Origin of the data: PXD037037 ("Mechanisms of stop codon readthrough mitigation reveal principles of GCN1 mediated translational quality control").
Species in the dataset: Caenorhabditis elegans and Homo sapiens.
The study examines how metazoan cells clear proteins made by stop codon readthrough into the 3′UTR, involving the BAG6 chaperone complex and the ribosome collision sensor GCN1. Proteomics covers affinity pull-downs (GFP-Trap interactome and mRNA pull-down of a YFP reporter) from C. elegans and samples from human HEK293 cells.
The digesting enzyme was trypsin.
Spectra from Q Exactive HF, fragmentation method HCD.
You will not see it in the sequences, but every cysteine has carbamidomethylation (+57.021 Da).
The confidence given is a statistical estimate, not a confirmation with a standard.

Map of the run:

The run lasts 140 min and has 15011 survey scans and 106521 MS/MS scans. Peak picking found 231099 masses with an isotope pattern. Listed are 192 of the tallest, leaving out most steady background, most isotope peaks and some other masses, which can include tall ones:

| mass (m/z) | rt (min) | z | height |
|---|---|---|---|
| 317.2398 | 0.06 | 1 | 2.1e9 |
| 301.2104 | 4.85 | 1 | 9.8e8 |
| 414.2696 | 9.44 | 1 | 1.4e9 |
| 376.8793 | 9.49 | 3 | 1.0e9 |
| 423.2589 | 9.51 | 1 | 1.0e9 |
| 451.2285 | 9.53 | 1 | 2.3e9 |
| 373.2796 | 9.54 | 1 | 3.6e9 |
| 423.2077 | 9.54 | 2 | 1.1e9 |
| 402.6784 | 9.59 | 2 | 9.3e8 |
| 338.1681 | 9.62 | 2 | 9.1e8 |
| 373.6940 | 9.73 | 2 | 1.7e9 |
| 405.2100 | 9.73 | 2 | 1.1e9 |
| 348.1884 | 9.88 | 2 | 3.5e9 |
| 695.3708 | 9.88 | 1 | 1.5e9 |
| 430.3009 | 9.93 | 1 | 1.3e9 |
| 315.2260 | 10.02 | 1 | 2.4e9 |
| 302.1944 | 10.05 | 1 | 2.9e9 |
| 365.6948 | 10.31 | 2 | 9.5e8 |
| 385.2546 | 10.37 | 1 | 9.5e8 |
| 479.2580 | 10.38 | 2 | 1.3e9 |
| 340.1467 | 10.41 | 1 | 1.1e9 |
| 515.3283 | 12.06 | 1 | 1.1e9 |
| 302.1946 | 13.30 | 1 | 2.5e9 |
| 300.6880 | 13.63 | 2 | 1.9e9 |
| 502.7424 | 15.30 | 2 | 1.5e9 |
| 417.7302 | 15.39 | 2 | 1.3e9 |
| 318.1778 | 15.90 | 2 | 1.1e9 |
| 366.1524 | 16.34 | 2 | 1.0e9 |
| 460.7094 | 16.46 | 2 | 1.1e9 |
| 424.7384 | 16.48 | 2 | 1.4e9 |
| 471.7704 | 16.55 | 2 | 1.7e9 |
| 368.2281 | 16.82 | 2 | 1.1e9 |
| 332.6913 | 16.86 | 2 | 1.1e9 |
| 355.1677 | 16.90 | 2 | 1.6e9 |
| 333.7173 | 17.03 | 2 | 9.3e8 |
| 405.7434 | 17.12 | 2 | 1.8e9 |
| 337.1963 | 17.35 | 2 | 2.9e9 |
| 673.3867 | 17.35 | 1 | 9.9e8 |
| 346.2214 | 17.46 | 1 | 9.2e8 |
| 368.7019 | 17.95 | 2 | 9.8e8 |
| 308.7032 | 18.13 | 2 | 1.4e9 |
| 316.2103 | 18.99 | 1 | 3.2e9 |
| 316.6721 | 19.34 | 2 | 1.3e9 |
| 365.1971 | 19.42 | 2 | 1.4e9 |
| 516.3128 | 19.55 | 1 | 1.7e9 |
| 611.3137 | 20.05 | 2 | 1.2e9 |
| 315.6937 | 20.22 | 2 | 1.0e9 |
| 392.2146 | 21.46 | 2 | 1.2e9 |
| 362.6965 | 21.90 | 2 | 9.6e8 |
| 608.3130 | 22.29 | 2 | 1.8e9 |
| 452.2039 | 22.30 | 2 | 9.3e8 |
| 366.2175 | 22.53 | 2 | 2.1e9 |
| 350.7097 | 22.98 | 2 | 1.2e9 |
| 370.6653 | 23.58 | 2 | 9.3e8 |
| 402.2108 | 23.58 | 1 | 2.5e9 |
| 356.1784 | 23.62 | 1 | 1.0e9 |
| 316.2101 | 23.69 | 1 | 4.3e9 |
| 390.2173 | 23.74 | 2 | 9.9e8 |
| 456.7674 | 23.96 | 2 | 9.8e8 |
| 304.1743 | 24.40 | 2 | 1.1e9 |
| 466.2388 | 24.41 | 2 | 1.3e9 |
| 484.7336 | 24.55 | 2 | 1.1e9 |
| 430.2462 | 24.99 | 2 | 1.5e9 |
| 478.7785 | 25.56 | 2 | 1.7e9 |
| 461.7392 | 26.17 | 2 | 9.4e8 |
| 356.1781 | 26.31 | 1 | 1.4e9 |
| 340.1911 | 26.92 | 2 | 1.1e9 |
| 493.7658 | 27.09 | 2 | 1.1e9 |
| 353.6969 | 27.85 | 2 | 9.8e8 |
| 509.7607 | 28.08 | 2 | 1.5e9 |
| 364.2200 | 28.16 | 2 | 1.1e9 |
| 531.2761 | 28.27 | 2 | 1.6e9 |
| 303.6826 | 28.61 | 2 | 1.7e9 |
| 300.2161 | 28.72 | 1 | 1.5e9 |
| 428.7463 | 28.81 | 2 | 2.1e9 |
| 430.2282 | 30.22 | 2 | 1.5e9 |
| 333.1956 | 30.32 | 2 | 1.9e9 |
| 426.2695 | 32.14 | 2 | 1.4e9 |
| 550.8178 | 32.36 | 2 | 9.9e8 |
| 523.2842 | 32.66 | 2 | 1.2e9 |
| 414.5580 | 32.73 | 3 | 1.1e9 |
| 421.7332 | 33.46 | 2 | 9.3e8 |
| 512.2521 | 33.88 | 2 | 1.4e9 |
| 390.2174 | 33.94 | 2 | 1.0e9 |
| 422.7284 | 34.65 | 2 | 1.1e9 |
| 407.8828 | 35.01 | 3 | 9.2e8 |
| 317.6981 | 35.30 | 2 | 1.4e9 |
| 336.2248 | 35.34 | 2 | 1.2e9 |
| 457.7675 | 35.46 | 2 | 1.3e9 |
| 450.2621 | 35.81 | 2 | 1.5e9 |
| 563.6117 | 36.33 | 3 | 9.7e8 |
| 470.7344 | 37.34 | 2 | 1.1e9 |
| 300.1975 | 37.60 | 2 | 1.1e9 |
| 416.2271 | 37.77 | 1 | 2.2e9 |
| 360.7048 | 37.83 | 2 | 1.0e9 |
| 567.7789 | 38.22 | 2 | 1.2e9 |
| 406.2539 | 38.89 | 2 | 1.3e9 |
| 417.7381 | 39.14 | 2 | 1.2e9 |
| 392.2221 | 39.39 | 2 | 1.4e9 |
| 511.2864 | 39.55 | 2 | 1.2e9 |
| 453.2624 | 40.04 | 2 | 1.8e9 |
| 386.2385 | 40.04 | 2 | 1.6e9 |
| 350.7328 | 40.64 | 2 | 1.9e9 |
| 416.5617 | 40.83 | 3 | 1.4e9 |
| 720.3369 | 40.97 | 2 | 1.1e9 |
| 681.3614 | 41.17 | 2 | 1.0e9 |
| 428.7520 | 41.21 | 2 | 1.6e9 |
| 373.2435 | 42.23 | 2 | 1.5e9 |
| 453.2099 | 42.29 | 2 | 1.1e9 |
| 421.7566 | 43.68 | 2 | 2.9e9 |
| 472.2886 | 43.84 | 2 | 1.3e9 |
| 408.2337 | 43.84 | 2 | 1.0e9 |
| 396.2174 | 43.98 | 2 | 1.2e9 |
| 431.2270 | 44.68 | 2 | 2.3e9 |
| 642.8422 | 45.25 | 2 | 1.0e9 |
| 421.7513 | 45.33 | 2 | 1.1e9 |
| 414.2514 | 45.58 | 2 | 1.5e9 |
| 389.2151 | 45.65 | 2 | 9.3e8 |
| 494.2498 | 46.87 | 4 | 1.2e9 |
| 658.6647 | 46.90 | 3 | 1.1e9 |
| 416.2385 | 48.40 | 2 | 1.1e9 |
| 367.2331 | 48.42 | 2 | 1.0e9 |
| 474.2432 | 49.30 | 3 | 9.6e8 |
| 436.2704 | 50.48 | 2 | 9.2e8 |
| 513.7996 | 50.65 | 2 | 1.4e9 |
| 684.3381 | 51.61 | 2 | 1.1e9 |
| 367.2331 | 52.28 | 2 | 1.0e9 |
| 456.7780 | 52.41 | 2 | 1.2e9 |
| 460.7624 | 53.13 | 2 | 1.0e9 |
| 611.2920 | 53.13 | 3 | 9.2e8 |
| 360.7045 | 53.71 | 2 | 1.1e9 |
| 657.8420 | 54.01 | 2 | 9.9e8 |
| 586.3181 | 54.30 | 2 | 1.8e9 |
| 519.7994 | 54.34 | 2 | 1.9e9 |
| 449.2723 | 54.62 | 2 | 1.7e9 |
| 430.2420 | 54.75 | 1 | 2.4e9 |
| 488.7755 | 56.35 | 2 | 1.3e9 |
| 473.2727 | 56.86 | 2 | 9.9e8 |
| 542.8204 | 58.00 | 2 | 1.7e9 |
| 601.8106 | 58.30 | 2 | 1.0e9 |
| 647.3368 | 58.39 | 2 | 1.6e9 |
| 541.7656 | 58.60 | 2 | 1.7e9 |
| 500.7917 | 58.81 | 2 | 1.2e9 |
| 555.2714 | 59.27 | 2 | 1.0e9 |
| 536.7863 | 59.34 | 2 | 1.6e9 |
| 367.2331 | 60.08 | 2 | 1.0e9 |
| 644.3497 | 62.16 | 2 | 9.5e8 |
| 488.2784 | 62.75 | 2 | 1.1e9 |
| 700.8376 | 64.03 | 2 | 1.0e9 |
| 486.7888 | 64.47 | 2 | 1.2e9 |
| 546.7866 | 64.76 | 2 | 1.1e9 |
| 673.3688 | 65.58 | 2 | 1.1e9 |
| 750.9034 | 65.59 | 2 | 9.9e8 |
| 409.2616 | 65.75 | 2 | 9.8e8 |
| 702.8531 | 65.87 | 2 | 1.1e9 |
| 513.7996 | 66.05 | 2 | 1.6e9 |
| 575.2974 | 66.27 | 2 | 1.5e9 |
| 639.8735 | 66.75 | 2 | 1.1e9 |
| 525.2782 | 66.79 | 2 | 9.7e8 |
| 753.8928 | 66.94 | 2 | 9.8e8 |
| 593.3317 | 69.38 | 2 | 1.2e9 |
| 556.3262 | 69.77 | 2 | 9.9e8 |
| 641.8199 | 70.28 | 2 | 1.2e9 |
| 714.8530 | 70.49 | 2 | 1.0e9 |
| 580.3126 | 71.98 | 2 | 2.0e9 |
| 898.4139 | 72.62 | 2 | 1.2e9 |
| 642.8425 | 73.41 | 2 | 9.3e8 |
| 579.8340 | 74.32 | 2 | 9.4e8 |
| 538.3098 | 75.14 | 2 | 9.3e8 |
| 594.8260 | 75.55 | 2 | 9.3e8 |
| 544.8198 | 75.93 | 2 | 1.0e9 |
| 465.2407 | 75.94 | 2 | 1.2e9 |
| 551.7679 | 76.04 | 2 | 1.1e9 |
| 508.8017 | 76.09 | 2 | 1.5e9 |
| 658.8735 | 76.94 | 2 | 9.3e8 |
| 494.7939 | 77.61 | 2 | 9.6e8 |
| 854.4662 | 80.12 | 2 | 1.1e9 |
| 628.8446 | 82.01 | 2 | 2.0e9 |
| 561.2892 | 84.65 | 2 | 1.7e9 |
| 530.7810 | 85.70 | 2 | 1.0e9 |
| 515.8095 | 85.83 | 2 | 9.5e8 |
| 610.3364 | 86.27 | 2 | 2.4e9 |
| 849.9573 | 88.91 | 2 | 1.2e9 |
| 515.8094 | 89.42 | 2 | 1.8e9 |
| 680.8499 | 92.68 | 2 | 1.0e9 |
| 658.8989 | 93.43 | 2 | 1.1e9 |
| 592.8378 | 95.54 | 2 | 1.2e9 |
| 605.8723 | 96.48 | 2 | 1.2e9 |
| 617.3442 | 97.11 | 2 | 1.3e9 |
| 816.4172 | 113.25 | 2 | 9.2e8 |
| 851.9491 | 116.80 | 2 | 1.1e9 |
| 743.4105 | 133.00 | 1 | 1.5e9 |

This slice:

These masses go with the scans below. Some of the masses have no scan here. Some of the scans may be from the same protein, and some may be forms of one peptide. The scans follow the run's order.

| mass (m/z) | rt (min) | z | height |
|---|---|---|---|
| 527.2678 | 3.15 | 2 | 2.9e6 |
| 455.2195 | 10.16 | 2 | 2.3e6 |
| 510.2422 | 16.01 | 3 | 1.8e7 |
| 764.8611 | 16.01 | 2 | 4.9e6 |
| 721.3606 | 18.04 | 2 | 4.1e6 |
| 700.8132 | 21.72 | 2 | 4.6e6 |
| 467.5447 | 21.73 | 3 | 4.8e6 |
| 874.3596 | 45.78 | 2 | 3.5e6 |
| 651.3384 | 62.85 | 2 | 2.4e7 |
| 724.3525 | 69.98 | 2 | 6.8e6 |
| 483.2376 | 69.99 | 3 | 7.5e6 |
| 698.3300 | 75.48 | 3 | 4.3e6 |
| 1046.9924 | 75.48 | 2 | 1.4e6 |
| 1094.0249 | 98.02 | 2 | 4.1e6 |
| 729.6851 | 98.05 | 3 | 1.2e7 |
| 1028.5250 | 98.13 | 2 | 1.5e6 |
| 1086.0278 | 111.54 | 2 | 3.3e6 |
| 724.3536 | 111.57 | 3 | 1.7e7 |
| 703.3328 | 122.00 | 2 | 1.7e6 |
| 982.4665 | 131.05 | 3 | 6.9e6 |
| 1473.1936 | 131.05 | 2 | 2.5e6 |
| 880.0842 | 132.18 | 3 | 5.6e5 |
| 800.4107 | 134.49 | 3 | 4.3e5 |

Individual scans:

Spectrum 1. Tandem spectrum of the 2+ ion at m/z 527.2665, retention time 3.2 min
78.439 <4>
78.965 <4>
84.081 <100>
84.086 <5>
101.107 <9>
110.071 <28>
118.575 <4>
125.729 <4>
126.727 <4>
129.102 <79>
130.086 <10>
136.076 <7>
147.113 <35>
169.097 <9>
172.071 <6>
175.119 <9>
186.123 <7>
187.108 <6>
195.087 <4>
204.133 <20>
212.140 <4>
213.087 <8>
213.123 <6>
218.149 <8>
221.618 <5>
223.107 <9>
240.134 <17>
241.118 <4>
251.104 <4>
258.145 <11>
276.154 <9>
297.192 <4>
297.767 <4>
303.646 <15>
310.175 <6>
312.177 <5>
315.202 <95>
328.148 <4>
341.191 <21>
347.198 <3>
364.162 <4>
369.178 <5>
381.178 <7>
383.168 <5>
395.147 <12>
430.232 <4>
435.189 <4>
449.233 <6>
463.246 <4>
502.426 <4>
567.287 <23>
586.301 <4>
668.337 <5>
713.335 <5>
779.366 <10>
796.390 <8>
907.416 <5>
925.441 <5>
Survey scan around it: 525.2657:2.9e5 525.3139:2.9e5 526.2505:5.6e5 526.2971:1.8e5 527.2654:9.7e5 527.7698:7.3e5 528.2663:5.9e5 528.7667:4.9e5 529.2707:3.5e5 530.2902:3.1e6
Assignment: KEQTPEHGK
Est. probability: 99%
Runners-up: none in contention
Interpreted peaks: 84.08 imm. K-NH3 | 101.11 a1 | 110.07 imm. H | 129.10 y1-H2O | 130.09 y1-NH3 | 147.11 y1 | 186.12 y2-H2O | 187.11 y2-NH3 | 204.13 y2 | 240.13 b2-H2O | 241.12 b2-NH3 | 258.15 b2 | 328.15 internal TPE | 341.19 y3 | 364.16 internal PEH | 369.18 b3-NH3 | 567.29 y5 | 668.34 y6 | 713.34 b6 | 779.37 y7-NH3 | 796.39 y7 | 907.42 b8 | 925.44 y8

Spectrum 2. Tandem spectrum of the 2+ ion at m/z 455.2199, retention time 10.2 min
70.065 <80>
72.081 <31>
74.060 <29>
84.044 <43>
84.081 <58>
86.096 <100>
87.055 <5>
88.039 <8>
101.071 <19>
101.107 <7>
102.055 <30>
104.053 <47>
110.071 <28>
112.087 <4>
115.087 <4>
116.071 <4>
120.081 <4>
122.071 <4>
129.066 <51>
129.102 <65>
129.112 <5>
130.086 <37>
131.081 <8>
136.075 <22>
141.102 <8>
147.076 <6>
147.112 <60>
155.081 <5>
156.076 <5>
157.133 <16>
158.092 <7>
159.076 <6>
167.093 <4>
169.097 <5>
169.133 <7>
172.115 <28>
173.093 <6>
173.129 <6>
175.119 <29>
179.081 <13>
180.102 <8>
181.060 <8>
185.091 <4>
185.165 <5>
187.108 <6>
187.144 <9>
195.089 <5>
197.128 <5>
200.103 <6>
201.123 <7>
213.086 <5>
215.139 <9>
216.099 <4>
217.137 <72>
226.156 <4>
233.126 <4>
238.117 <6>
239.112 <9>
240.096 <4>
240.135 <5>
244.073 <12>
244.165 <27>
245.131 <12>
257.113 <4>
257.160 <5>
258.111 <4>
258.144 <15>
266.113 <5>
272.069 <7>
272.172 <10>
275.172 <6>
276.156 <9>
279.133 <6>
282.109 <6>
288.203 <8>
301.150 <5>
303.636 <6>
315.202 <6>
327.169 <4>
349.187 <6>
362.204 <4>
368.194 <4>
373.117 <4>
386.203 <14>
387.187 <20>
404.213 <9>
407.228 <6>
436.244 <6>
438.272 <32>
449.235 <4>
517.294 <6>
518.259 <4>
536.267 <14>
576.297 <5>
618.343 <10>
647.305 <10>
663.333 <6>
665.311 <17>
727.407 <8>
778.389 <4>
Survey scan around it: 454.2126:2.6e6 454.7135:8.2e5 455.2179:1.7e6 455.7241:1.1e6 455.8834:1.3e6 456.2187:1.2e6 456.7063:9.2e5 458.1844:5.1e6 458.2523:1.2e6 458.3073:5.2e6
Assignment: MLESSSQK
Est. probability: 99%
Runners-up: none in contention
Interpreted peaks: 84.04 imm. E-H2O | 84.08 imm. K-NH3 | 86.10 imm. L/I | 101.07 imm. Q | 101.11 imm. K | 102.06 imm. E | 104.05 imm. M | 129.10 y1-H2O | 130.09 y1-NH3 | 147.11 y1 | 217.14 a2 | 245.13 b2 | 257.16 y2-H2O | 258.14 y2-NH3 | 275.17 y2 | 362.20 y3 | 449.24 y4 | 518.26 y5-H2O | 536.27 y5 | 647.31 y6-H2O | 665.31 y6 | 778.39 y7

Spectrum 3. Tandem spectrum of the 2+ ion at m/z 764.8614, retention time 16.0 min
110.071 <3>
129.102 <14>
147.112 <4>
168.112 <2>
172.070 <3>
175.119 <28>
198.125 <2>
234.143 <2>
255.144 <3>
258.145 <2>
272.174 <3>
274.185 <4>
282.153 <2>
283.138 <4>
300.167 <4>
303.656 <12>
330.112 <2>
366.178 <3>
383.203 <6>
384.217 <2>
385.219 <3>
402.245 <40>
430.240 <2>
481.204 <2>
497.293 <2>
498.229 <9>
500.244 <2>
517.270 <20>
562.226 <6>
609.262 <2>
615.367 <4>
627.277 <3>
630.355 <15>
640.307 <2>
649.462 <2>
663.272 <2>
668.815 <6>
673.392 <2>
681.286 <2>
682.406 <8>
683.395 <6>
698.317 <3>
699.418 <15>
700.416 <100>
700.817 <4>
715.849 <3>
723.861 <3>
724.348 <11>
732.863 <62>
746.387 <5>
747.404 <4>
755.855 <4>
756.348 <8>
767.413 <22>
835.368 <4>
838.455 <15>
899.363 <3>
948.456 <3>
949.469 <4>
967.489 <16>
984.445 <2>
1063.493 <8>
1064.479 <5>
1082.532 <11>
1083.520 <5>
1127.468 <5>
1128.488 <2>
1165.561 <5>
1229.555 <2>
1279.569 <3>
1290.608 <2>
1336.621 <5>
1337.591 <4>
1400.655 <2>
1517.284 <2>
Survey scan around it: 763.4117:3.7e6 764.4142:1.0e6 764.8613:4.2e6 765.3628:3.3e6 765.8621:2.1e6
Assignment: KGNM[Oxidation]DEAHIDQVR
Est. probability: 99%
Runners-up: none in contention
Interpreted peaks: 110.07 imm. H | 168.11 b2-H2O | 172.07 internal GN | 175.12 y1 | 272.17 a3 | 274.19 y2 | 282.15 b3-H2O | 283.14 b3-NH3 | 300.17 b3 | 366.18 internal HID | 383.20 b4-CH4SO | 384.22 y6^2+ | 385.22 y3-NH3 | 402.25 y3 | 498.23 b5-CH4SO | 500.24 y4-NH3 | 517.27 y4 | 562.23 b5 | 630.36 y5 | 668.82 y12-CH4SO^2+ | 700.82 y12^2+ | 732.86 p-CH4SO^2+ | 755.86 p-H2O^2+ | 756.35 p-NH3^2+ | 767.41 y6 | 835.37 b8-CH4SO | 838.46 y7 | 899.36 b8 | 948.46 b9-CH4SO | 949.47 y8-H2O | 967.49 y8 | 1082.53 y9 | 1127.47 b10 | 1165.56 y10-CH4SO | 1229.56 y10 | 1290.61 b12-CH4SO | 1336.62 y12-CH4SO | 1337.59 b12-NH3

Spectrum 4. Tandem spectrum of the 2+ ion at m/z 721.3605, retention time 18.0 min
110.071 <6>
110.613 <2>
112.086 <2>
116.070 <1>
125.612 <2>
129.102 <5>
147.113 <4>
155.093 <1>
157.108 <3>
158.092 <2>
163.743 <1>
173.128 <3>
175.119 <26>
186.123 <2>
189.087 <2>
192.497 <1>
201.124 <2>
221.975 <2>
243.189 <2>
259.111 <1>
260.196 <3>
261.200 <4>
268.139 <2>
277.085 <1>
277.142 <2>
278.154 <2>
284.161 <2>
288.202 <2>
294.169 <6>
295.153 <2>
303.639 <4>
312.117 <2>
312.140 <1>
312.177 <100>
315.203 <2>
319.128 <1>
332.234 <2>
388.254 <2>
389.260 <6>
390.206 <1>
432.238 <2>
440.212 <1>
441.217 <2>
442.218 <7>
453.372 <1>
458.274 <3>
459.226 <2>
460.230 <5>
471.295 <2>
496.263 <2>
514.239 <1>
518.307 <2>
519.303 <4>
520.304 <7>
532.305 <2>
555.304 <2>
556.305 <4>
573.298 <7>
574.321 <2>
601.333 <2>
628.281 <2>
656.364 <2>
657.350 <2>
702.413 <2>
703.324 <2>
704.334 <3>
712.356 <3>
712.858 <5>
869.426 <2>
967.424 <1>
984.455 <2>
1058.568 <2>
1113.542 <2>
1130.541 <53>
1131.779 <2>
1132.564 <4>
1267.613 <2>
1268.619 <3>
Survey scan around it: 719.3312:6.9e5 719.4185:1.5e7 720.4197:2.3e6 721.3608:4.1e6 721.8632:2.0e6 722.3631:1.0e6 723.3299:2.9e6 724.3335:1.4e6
Assignment: STLRDQINSDHR
Est. probability: 99%
Runners-up: none in contention
Interpreted peaks: 110.07 imm. H | 112.09 imm. R-NH3 | 157.11 y1-H2O | 158.09 y1-NH3 | 175.12 y1 | 189.09 b2 | 284.16 b3-H2O | 294.17 y2-H2O | 295.15 y2-NH3 | 312.18 y2 | 458.27 b4 | 514.24 y4 | 573.30 b5 | 628.28 y5 | 712.36 p-H2O^2+ | 712.86 p-NH3^2+ | 869.43 y7 | 967.42 y8-NH3 | 984.46 y8 | 1130.54 b10 | 1267.61 b11 | 1268.62 b11 isotope

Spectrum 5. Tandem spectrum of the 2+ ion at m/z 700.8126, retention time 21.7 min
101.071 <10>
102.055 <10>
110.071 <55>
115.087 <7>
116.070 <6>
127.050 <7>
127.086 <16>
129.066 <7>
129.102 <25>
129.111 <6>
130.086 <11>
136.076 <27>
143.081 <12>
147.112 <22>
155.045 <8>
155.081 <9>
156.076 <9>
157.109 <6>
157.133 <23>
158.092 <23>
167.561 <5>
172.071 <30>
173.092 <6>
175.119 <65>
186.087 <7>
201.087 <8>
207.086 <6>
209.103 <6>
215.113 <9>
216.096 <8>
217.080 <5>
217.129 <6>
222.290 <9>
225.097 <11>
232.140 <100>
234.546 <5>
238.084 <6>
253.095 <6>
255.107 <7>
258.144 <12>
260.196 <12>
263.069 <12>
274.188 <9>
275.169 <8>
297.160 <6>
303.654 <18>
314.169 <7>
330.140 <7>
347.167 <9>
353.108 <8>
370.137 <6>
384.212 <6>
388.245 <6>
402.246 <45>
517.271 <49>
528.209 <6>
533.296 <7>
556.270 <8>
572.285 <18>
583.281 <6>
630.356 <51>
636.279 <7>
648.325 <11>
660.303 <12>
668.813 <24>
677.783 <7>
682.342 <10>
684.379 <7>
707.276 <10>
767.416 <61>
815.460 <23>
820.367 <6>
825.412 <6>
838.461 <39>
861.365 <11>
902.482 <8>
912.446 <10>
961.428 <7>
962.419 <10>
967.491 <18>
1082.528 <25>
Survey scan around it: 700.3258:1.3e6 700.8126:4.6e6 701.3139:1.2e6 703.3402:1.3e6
Relative to scan 3, the neutral mass is about 128.10 Da lighter. Recurring here: that scan's y3, y4, y5, y6, y6^2+, y7, y8 and y9. Moved by the same mass: that scan's b3 to 172.07 (b2 here).
Assignment: GNM[Oxidation]DEAHIDQVR
Est. probability: 99%
Runners-up: none in contention
Interpreted peaks: 101.07 imm. Q | 102.06 imm. E | 110.07 imm. H | 155.05 b2-NH3 | 157.11 y1-H2O | 158.09 y1-NH3 | 172.07 b2 | 175.12 y1 | 255.11 b3-CH4SO | 274.19 y2 | 370.14 b4-CH4SO | 384.21 y6^2+ | 402.25 y3 | 517.27 y4 | 630.36 y5 | 668.81 p-CH4SO^2+ | 707.28 b7-CH4SO | 767.42 y6 | 838.46 y7 | 967.49 y8 | 1082.53 y9

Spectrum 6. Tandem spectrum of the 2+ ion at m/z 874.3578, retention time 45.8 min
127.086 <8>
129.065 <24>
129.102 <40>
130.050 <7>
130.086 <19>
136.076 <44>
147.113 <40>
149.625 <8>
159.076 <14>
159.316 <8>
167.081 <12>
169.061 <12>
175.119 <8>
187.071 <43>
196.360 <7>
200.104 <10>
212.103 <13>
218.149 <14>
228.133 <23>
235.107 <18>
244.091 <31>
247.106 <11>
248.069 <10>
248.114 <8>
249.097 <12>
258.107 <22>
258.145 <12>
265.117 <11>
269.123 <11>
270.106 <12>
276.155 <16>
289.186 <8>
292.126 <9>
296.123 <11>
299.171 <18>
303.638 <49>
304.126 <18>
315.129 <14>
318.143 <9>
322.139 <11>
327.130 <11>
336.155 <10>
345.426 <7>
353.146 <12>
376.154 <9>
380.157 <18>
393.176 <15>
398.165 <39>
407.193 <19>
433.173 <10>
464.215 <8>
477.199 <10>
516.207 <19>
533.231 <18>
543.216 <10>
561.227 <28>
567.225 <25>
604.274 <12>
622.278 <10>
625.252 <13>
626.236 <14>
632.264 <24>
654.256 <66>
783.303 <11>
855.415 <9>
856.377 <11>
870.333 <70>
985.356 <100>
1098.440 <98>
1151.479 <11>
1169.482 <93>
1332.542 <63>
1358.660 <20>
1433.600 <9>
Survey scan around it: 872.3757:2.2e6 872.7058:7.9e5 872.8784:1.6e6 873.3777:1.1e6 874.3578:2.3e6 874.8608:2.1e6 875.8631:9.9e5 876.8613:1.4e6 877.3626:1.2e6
Assignment: AGEGTYALDSESCMEK
Est. probability: 99%
Runners-up: none in contention
Interpreted peaks: 129.07 b2 | 129.10 y1-H2O | 130.09 y1-NH3 | 136.08 imm. Y | 147.11 y1 | 159.08 internal GT | 169.06 internal GE-H2O | 187.07 internal GE | 235.11 internal YA | 244.09 internal GEG | 247.11 internal TY-H2O | 248.07 internal SC | 258.11 b3 | 258.15 y2-H2O | 265.12 internal TY | 276.16 y2 | 304.13 internal GTY-H2O | 315.13 b4 | 318.14 internal TYA-H2O | 322.14 internal GTY | 336.16 internal TYA | 393.18 internal GTYA | 398.17 b5-H2O | 407.19 y3 | 561.23 b6-H2O | 567.23 y4 | 632.26 b7-H2O | 654.26 y5 | 783.30 y6 | 870.33 y7 | 985.36 y8 | 1098.44 y9 | 1169.48 y10 | 1332.54 y11 | 1433.60 y12

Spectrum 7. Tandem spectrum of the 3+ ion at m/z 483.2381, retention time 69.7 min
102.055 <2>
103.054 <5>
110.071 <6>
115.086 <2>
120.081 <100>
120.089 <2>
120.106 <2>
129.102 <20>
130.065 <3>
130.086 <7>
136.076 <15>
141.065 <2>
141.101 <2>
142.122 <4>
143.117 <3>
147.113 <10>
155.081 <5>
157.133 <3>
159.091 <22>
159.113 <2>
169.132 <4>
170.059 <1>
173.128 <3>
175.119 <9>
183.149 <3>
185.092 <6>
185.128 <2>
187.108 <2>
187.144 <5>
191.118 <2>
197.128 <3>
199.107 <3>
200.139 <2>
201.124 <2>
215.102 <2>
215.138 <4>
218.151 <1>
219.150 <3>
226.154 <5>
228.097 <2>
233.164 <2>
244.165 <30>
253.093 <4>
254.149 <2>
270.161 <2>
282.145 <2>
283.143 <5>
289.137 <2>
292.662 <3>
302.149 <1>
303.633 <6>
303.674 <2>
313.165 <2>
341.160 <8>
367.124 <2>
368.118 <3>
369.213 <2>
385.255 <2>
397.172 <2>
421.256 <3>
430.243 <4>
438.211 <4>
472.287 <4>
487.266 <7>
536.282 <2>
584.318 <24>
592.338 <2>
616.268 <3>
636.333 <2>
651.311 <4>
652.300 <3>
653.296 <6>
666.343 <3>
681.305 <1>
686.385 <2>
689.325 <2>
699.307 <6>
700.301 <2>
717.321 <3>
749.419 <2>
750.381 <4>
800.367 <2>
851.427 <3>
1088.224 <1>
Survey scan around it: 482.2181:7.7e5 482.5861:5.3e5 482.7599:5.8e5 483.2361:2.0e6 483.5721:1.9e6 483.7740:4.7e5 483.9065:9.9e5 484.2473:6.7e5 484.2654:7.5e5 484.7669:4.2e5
Assignment: KWEN[Deamidated]GTFPGWPK
Est. probability: 90%
Runners-up: none in contention
Interpreted peaks: 102.06 imm. E | 120.08 imm. F | 129.10 y1-H2O | 130.09 y1-NH3 | 147.11 y1 | 155.08 internal PG | 159.09 imm. W | 226.15 y2-H2O | 244.17 y2 | 292.66 y5^2+ | 302.15 internal FPG | 341.16 internal PGW | 430.24 y3 | 438.21 internal PGWP | 487.27 y4 | 584.32 y5 | 616.27 b5 | 689.33 a6 | 699.31 b6-H2O | 700.30 b6-NH3 | 717.32 b6

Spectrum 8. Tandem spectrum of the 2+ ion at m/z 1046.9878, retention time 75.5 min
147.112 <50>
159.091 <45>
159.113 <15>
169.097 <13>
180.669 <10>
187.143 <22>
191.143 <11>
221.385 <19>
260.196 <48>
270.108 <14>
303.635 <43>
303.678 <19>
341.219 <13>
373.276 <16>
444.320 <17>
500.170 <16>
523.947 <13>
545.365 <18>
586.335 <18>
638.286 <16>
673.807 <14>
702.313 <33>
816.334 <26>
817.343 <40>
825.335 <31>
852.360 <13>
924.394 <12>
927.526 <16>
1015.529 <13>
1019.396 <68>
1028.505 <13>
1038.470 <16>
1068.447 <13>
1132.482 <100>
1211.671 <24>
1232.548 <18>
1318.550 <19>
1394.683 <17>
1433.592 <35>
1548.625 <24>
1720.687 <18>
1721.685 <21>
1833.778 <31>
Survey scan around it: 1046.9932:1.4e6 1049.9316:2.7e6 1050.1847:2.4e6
Assignment: RGTGQSDDSDIWDDTALIK
Est. probability: 99%
Runners-up: none in contention
Interpreted peaks: 147.11 y1 | 159.09 imm. W | 260.20 y2 | 373.28 y3 | 444.32 y4 | 545.37 y5 | 702.31 b7 | 816.33 b15-H2O^2+ | 817.34 b8 | 825.34 b15^2+ | 1019.40 b10 | 1038.47 p-NH3^2+ | 1132.48 b11 | 1318.55 b12 | 1433.59 b13 | 1548.63 b14 | 1720.69 b16 | 1721.69 b16 isotope | 1833.78 b17

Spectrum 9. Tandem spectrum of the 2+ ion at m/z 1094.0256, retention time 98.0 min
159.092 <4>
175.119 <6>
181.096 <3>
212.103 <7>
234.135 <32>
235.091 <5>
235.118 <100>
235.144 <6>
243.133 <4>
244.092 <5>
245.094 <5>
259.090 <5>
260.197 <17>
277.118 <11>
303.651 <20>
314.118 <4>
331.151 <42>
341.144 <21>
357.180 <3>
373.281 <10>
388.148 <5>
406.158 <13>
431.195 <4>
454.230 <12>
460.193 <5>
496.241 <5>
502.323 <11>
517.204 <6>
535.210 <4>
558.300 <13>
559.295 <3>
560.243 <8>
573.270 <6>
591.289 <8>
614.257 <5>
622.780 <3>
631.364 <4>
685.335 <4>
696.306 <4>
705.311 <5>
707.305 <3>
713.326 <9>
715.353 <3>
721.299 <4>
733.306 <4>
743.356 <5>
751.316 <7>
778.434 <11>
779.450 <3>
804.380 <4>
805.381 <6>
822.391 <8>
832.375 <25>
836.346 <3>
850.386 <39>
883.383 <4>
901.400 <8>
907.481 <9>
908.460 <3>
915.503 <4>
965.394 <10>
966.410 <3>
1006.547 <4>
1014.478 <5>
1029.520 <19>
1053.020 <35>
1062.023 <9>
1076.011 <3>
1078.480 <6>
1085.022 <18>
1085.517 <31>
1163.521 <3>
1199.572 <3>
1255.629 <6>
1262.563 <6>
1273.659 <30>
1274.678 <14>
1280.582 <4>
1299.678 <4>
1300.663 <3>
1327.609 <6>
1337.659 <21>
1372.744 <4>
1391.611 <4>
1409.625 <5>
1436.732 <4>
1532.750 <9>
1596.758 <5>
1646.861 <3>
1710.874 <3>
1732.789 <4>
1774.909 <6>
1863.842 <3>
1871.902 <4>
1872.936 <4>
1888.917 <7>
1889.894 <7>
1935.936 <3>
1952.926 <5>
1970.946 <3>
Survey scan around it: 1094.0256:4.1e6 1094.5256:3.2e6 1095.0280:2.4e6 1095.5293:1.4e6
Assignment: HPNEICVPM[Oxidation]SVEFEELLK
Est. probability: 99%
Runners-up: none in contention
Interpreted peaks: 212.10 internal PN | 235.12 b2 | 243.13 internal EI | 244.09 internal NE | 245.09 internal PM[Oxidation] | 259.09 internal EE | 260.20 y2 | 277.12 internal EF | 331.15 b3-H2O | 341.14 internal PNE | 373.28 y3 | 388.15 internal EFE-H2O | 406.16 internal EFE | 431.20 internal VPM[Oxidation]S | 454.23 internal PNEI | 460.19 b4-H2O | 502.32 y4 | 517.20 internal NEIC | 573.27 b5-H2O | 591.29 b5 | 614.26 internal PNEIC | 631.36 y5 | 696.31 b12-H2O^2+ | 705.31 b12^2+ | 707.31 internal PM[Oxidation]SVEF | 713.33 internal PNEICV | 733.31 b6-H2O | 751.32 b6 | 778.43 y6 | 822.39 a7 | 832.38 b7-H2O | 850.39 b7 | 907.48 y7 | 1006.55 y8 | 1062.02 p-CH4SO^2+ | 1085.02 p-H2O^2+ | 1085.52 p-NH3^2+ | 1262.56 b11-H2O | 1273.66 y11-CH4SO | 1280.58 b11 | 1337.66 y11 | 1391.61 b12-H2O | 1409.63 b12 | 1436.73 y12 | 1596.76 y13 | 1952.93 y16

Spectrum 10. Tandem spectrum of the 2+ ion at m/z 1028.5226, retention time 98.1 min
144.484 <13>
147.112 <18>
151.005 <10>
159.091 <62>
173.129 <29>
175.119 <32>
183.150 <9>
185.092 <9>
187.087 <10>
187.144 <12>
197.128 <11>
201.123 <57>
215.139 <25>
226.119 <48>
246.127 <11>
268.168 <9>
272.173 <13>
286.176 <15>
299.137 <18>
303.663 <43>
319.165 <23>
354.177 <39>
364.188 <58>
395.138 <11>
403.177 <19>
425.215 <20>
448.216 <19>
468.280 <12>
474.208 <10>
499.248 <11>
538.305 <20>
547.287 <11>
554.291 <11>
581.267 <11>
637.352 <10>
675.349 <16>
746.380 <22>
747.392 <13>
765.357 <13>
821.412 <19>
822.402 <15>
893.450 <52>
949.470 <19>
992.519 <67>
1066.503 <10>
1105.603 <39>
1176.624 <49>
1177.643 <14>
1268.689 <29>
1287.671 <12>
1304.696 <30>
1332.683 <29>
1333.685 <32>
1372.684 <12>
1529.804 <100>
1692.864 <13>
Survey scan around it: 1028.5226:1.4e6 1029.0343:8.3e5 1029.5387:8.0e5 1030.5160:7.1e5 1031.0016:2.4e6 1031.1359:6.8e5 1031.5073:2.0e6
Assignment: SLYYPQQAIVFAQVSGER
Est. probability: 99%
Runners-up: none in contention
Interpreted peaks: 173.13 a2 | 175.12 y1 | 201.12 b2 | 226.12 internal PQ | 354.18 internal PQQ | 364.19 b3 | 425.22 internal PQQA | 448.22 y4 | 547.29 y5 | 675.35 y6 | 746.38 y7 | 893.45 y8 | 992.52 y9 | 1105.60 y10 | 1176.62 y11 | 1287.67 y12-NH3 | 1304.70 y12 | 1529.80 y14 | 1692.86 y15

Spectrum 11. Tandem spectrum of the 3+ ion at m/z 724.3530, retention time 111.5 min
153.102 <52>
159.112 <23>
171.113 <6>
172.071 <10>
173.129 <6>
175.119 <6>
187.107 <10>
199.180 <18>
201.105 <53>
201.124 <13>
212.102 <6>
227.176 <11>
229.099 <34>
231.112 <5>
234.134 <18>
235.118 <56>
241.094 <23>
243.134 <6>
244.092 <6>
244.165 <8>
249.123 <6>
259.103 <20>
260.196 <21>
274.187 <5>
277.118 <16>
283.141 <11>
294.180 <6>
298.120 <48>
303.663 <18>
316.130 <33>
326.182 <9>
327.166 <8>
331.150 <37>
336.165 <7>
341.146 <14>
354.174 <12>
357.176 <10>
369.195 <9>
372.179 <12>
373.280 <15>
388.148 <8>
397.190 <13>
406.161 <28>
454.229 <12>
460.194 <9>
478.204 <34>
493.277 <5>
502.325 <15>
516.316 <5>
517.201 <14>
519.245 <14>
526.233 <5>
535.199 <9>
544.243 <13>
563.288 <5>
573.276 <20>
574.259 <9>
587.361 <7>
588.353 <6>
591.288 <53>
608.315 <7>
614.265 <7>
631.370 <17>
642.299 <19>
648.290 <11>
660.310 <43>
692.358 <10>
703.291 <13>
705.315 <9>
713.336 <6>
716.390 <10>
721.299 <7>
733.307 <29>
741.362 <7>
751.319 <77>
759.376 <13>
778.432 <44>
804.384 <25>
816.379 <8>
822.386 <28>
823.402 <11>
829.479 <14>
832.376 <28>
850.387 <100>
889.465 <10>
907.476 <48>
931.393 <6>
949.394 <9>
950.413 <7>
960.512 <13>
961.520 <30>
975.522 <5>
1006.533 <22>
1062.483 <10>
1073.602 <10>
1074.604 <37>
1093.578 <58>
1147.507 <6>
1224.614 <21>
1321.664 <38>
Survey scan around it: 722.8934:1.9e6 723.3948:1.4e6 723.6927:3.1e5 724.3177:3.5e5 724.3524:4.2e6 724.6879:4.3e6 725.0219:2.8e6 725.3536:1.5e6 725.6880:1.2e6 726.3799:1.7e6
Compared with scan 9, this peptide measures about 16.00 Da lighter. Recurring here: scan 9's b6, b7, y2, y3, y4, y5, y6 and y7. Shifted by that mass: that scan's y11 to 1321.66.
Assignment: HPNEICVPMSVEFEELLK
Est. probability: 99%
Runners-up: none in contention
Interpreted peaks: 159.11 internal SV-CO | 187.11 internal SV | 199.18 internal LL-CO | 201.11 internal PM-CO | 212.10 internal PN | 227.18 internal LL | 229.10 internal PM | 235.12 b2 | 243.13 internal EI | 244.09 internal NE | 249.12 internal EF-CO | 260.20 y2 | 277.12 internal EF | 298.12 internal PMS-H2O | 316.13 internal PMS | 331.15 b3-H2O | 341.15 internal PNE | 357.18 internal NEI | 372.18 internal EEL | 373.28 y3 | 388.15 internal EFE-H2O | 406.16 internal EFE | 454.23 internal PNEI | 460.19 b4-H2O | 478.20 b4 | 502.33 y4 | 519.25 internal FEEL | 535.20 internal EFEE | 544.24 internal PMSVE | 573.28 b5-H2O | 574.26 b5-NH3 | 591.29 b5 | 631.37 y5 | 733.31 b6-H2O | 751.32 b6 | 778.43 y6 | 822.39 a7 | 832.38 b7-H2O | 850.39 b7 | 889.47 y7-H2O | 907.48 y7 | 1093.58 y9 | 1147.51 b10-H2O | 1224.61 y10 | 1321.66 y11
Probably mixed in: GNSIIMLEALERV (2+), giving 172.07 b2 | 259.10 b3 | 274.19 y2 | 516.32 y4 | 716.39 y6 | 829.48 y7 | 960.51 y8 | 1073.60 y9

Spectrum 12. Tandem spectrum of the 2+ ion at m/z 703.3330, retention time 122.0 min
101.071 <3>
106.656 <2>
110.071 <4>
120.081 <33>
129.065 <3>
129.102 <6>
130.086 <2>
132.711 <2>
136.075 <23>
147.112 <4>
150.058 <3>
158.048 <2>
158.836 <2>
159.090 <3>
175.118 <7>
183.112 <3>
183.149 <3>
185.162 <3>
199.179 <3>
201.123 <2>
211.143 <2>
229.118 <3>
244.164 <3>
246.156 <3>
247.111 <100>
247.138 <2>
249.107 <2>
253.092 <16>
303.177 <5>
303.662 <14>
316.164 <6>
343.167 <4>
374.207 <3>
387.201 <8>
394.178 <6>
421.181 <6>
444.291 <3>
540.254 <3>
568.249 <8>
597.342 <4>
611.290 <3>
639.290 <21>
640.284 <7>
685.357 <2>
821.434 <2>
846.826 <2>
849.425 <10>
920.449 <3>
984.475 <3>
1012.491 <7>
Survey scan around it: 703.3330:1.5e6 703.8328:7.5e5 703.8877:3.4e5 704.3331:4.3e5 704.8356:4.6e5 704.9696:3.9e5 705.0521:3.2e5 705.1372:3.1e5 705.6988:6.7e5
Assignment: DHPAFAPLYFPM
Est. probability: 99%
Runners-up: none in contention
Interpreted peaks: 110.07 imm. H | 120.08 imm. F | 136.08 imm. Y | 150.06 y1 | 183.15 internal PL-CO | 211.14 internal PL | 247.11 y2 | 253.09 b2 | 316.16 internal PAF | 374.21 internal PLY | 387.20 internal PAFA | 394.18 y3 | 421.18 b4 | 540.25 a5 | 568.25 b5 | 597.34 internal PAFAPL | 611.29 a6 | 639.29 b6 | 821.43 a8 | 849.43 b8 | 1012.49 b9

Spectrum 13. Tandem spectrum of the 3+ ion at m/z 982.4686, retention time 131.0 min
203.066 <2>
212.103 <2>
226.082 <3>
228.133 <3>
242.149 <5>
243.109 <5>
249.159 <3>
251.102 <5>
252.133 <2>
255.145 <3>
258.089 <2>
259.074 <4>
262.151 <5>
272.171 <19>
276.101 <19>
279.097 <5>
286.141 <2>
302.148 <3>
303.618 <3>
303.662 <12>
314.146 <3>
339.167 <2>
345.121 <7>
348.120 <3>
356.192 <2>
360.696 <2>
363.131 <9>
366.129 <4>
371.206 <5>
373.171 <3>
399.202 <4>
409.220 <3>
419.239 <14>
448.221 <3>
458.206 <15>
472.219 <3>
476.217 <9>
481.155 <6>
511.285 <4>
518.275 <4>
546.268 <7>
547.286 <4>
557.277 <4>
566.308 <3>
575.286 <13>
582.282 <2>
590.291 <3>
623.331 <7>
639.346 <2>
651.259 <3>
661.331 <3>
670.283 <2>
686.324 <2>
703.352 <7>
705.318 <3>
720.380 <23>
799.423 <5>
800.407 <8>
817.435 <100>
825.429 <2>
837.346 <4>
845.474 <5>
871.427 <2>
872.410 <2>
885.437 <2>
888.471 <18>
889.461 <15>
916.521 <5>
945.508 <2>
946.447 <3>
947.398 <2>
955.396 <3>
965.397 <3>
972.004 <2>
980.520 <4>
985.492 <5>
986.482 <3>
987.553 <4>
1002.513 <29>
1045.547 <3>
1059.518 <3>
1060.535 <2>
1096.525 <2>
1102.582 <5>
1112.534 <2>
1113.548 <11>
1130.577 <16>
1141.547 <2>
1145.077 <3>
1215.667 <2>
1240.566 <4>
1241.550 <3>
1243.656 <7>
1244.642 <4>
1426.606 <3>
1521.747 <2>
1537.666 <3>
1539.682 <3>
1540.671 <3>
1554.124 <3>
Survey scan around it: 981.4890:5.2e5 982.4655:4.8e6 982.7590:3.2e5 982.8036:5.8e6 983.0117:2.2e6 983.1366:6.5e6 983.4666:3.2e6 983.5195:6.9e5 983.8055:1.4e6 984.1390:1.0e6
Assignment: M[Oxidation]QSLVQWGLDSYDYLQNAPPGFFPR
Est. probability: 99%
Runners-up: none in contention
Interpreted peaks: 203.07 internal DS | 212.10 b2-CH4SO | 228.13 internal VQ | 242.15 internal LQ | 243.11 internal QN | 251.10 internal SY | 252.13 internal PPG | 255.15 y2-NH3 | 258.09 b2-H2O | 259.07 b2-NH3 | 272.17 y2 | 276.10 b2 | 279.10 internal YD | 286.14 internal GLD | 302.15 internal PGF | 314.15 internal QNA | 345.12 b3-H2O | 348.12 internal DSY-H2O | 356.19 internal LQN | 360.70 y6^2+ | 363.13 b3 | 366.13 internal DSY | 373.17 internal GLDS | 399.20 internal PPGF | 409.22 y7^2+ | 419.24 y3 | 448.22 a4 | 458.21 b4-H2O | 472.22 internal WGLD | 476.22 b4 | 481.16 internal DSYD | 511.29 b5-CH4SO | 546.27 internal PPGFF | 547.29 a5 | 557.28 b5-H2O | 566.31 y4 | 575.29 b5 | 623.33 y5 | 639.35 b6-CH4SO | 686.32 b6-NH3 | 703.35 b6 | 720.38 y6 | 800.41 y7-NH3 | 817.44 y7 | 825.43 b7-CH4SO | 888.47 y8 | 946.45 b8 | 985.49 y9-NH3 | 1002.51 y9 | 1059.52 b9 | 1113.55 y10-NH3 | 1130.58 y10 | 1243.66 y11 | 1521.75 y13 | 1539.68 b13

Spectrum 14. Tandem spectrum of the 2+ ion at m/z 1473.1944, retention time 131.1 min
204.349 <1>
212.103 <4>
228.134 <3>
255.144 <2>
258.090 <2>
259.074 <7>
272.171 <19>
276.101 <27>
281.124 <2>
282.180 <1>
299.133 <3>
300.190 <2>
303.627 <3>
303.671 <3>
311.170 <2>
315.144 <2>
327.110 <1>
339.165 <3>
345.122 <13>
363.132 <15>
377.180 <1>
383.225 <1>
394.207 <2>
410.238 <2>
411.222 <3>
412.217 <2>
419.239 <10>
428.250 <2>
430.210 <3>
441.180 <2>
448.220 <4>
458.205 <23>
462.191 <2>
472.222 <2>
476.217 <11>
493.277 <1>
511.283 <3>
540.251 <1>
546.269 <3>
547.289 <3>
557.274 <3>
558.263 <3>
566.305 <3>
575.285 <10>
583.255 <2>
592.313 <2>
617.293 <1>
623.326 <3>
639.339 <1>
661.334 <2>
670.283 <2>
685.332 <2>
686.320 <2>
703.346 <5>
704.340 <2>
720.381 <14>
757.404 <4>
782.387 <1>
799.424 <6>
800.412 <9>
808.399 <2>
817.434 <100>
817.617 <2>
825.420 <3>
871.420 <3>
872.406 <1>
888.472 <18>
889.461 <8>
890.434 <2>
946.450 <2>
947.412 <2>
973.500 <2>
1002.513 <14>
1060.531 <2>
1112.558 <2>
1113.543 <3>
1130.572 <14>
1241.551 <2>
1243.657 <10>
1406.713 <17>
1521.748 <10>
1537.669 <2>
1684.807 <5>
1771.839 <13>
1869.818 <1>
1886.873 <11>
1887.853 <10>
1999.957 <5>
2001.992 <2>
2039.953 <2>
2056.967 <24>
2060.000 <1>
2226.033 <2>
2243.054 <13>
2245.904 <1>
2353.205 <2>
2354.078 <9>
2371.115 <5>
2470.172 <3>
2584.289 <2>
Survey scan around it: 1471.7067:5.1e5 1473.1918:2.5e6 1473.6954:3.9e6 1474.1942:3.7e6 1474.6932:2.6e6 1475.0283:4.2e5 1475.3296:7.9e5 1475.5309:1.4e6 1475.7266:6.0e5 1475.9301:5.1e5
The same neutral mass as scan 13, at another charge and at about the same time. The peaks in common include that scan's y5, y6, y7, y8, y9, y10, y11 and y13.
Assignment: M[Oxidation]QSLVQWGLDSYDYLQNAPPGFFPR
Est. probability: 99%
Runners-up: none in contention
Interpreted peaks: 212.10 b2-CH4SO | 228.13 internal VQ | 255.14 y2-NH3 | 258.09 b2-H2O | 259.07 b2-NH3 | 272.17 y2 | 276.10 b2 | 282.18 internal SLV-H2O | 299.13 b3-CH4SO | 300.19 internal SLV | 315.14 internal QW | 345.12 b3-H2O | 363.13 b3 | 412.22 b4-CH4SO | 419.24 y3 | 428.25 internal QSLV | 448.22 a4 | 458.21 b4-H2O | 472.22 internal WGLD | 476.22 b4 | 511.28 b5-CH4SO | 546.27 internal PPGFF | 547.29 a5 | 557.27 b5-H2O | 558.26 b5-NH3 | 566.31 y4 | 575.29 b5 | 623.33 y5 | 685.33 b6-H2O | 686.32 b6-NH3 | 703.35 b6 | 720.38 y6 | 800.41 y7-NH3 | 817.43 y7 | 825.42 b7-CH4SO | 871.42 b7-H2O | 888.47 y8 | 946.45 b8 | 1002.51 y9 | 1113.54 y10-NH3 | 1130.57 y10 | 1243.66 y11 | 1406.71 y12 | 1521.75 y13 | 1684.81 y14 | 1771.84 y15 | 1886.87 y16 | 1999.96 y17 | 2056.97 y18 | 2243.05 y19 | 2354.08 y20-NH3 | 2371.12 y20 | 2470.17 y21

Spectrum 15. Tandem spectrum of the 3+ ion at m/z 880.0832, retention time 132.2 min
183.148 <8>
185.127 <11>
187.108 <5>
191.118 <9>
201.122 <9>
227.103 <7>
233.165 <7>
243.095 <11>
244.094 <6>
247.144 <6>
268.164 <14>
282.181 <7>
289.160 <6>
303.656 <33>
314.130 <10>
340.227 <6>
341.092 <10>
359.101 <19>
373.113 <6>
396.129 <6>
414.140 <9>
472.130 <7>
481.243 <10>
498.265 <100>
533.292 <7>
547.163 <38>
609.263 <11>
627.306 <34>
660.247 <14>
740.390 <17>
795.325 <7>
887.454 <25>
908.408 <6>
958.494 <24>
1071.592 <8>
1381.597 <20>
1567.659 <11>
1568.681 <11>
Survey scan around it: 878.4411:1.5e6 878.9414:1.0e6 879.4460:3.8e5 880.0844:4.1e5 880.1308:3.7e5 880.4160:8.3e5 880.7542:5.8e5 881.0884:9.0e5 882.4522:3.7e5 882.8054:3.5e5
Assignment: CQ[Ammonia-loss]SMGLLPTHASDWLAFIEPPER
Est. probability: 40%
Runners-up: none in contention
Interpreted peaks: 185.13 internal LA | 227.10 internal EP | 341.09 b3-H2O | 359.10 b3 | 472.13 b4-H2O | 481.24 y4-NH3 | 498.27 y4 | 547.16 b5 | 609.26 internal PTHASD | 627.31 y5 | 660.25 b6 | 740.39 y6 | 887.45 y7 | 958.49 y8 | 1071.59 y9 | 1381.60 b13 | 1567.66 b14

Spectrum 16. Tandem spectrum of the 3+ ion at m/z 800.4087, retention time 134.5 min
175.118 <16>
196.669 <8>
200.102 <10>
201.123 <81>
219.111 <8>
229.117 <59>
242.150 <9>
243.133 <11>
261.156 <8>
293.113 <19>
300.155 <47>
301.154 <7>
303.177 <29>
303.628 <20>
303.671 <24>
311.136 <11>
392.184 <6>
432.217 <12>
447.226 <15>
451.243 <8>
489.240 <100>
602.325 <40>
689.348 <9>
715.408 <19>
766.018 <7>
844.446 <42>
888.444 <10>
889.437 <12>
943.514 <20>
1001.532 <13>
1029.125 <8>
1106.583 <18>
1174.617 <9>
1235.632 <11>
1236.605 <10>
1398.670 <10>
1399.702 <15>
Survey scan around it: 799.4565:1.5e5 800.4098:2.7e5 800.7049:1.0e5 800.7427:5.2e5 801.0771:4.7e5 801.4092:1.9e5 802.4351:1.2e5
Assignment: DIAFLEAQIYEYVEILGEQR
Est. probability: 99%
Runners-up: none in contention
Interpreted peaks: 175.12 y1 | 200.10 internal AQ | 201.12 a2 | 219.11 internal AF | 229.12 b2 | 242.15 internal QI | 243.13 internal LE | 293.11 internal YE | 300.16 b3 | 303.18 y2 | 432.22 y3 | 447.23 b4 | 489.24 y4 | 602.33 y5 | 689.35 b6 | 715.41 y6 | 844.45 y7 | 888.44 b8 | 943.51 y8 | 1001.53 b9 | 1106.58 y9 | 1235.63 y10 | 1398.67 y11

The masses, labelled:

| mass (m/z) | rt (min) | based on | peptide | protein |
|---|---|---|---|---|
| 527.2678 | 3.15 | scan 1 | KEQTPEHGK | RSL1D1 |
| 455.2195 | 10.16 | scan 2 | MLESSSQK | EMC4 |
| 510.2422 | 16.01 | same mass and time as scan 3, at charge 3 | KGNM[Oxidation]DEAHIDQVR | KNOP1 |
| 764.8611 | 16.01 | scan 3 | KGNM[Oxidation]DEAHIDQVR | KNOP1 |
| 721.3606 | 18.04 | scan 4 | STLRDQINSDHR | SF3A3 |
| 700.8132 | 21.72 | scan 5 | GNM[Oxidation]DEAHIDQVR | KNOP1 |
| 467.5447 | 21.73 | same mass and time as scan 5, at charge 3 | GNM[Oxidation]DEAHIDQVR | KNOP1 |
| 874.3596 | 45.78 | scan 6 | AGEGTYALDSESCMEK | PES1 |
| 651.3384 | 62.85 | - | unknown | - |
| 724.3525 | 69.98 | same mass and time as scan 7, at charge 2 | KWEN[Deamidated]GTFPGWPK | SF3A3 |
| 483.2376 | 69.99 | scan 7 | KWEN[Deamidated]GTFPGWPK | SF3A3 |
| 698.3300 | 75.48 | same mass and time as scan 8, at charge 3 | RGTGQSDDSDIWDDTALIK | SMN1 |
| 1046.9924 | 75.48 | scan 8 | RGTGQSDDSDIWDDTALIK | SMN1 |
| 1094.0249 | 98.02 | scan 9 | HPNEICVPM[Oxidation]SVEFEELLK | SF3A3 |
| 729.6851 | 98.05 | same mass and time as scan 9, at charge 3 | HPNEICVPM[Oxidation]SVEFEELLK | SF3A3 |
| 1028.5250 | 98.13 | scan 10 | SLYYPQQAIVFAQVSGER | APOO |
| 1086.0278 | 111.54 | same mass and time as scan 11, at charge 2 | HPNEICVPMSVEFEELLK | SF3A3 |
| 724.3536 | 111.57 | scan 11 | HPNEICVPMSVEFEELLK | SF3A3 |
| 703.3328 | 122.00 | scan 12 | DHPAFAPLYFPM | HMOX2 |
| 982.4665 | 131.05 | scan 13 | M[Oxidation]QSLVQWGLDSYDYLQNAPPGFFPR | APOO |
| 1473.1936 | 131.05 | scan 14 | M[Oxidation]QSLVQWGLDSYDYLQNAPPGFFPR | APOO |
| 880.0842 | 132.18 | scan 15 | CQ[Ammonia-loss]SMGLLPTHASDWLAFIEPPER (only a guess) | EMC4, if the peptide is right |
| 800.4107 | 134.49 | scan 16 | DIAFLEAQIYEYVEILGEQR | SF3A3 |

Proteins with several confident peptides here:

- Scans 3 and 5: 2 peptides of Lysine-rich nucleolar protein 1 (KNOP1, Q1ED39, Homo sapiens). These scans cover residues 319-331 of its 458 residues.
- Scans 4, 7, 9, 11 and 16: 4 peptides of Splicing factor 3A subunit 3 (SF3A3, Q12874, Homo sapiens). These scans cover residues 31-42, 98-115, 220-231 and 319-338 of its 501 residues.
- Scans 10, 13 and 14: 2 peptides of MICOS complex subunit MIC26 (APOO, Q9BUR5, Homo sapiens). These scans cover residues 89-113 and 148-165 of its 198 residues.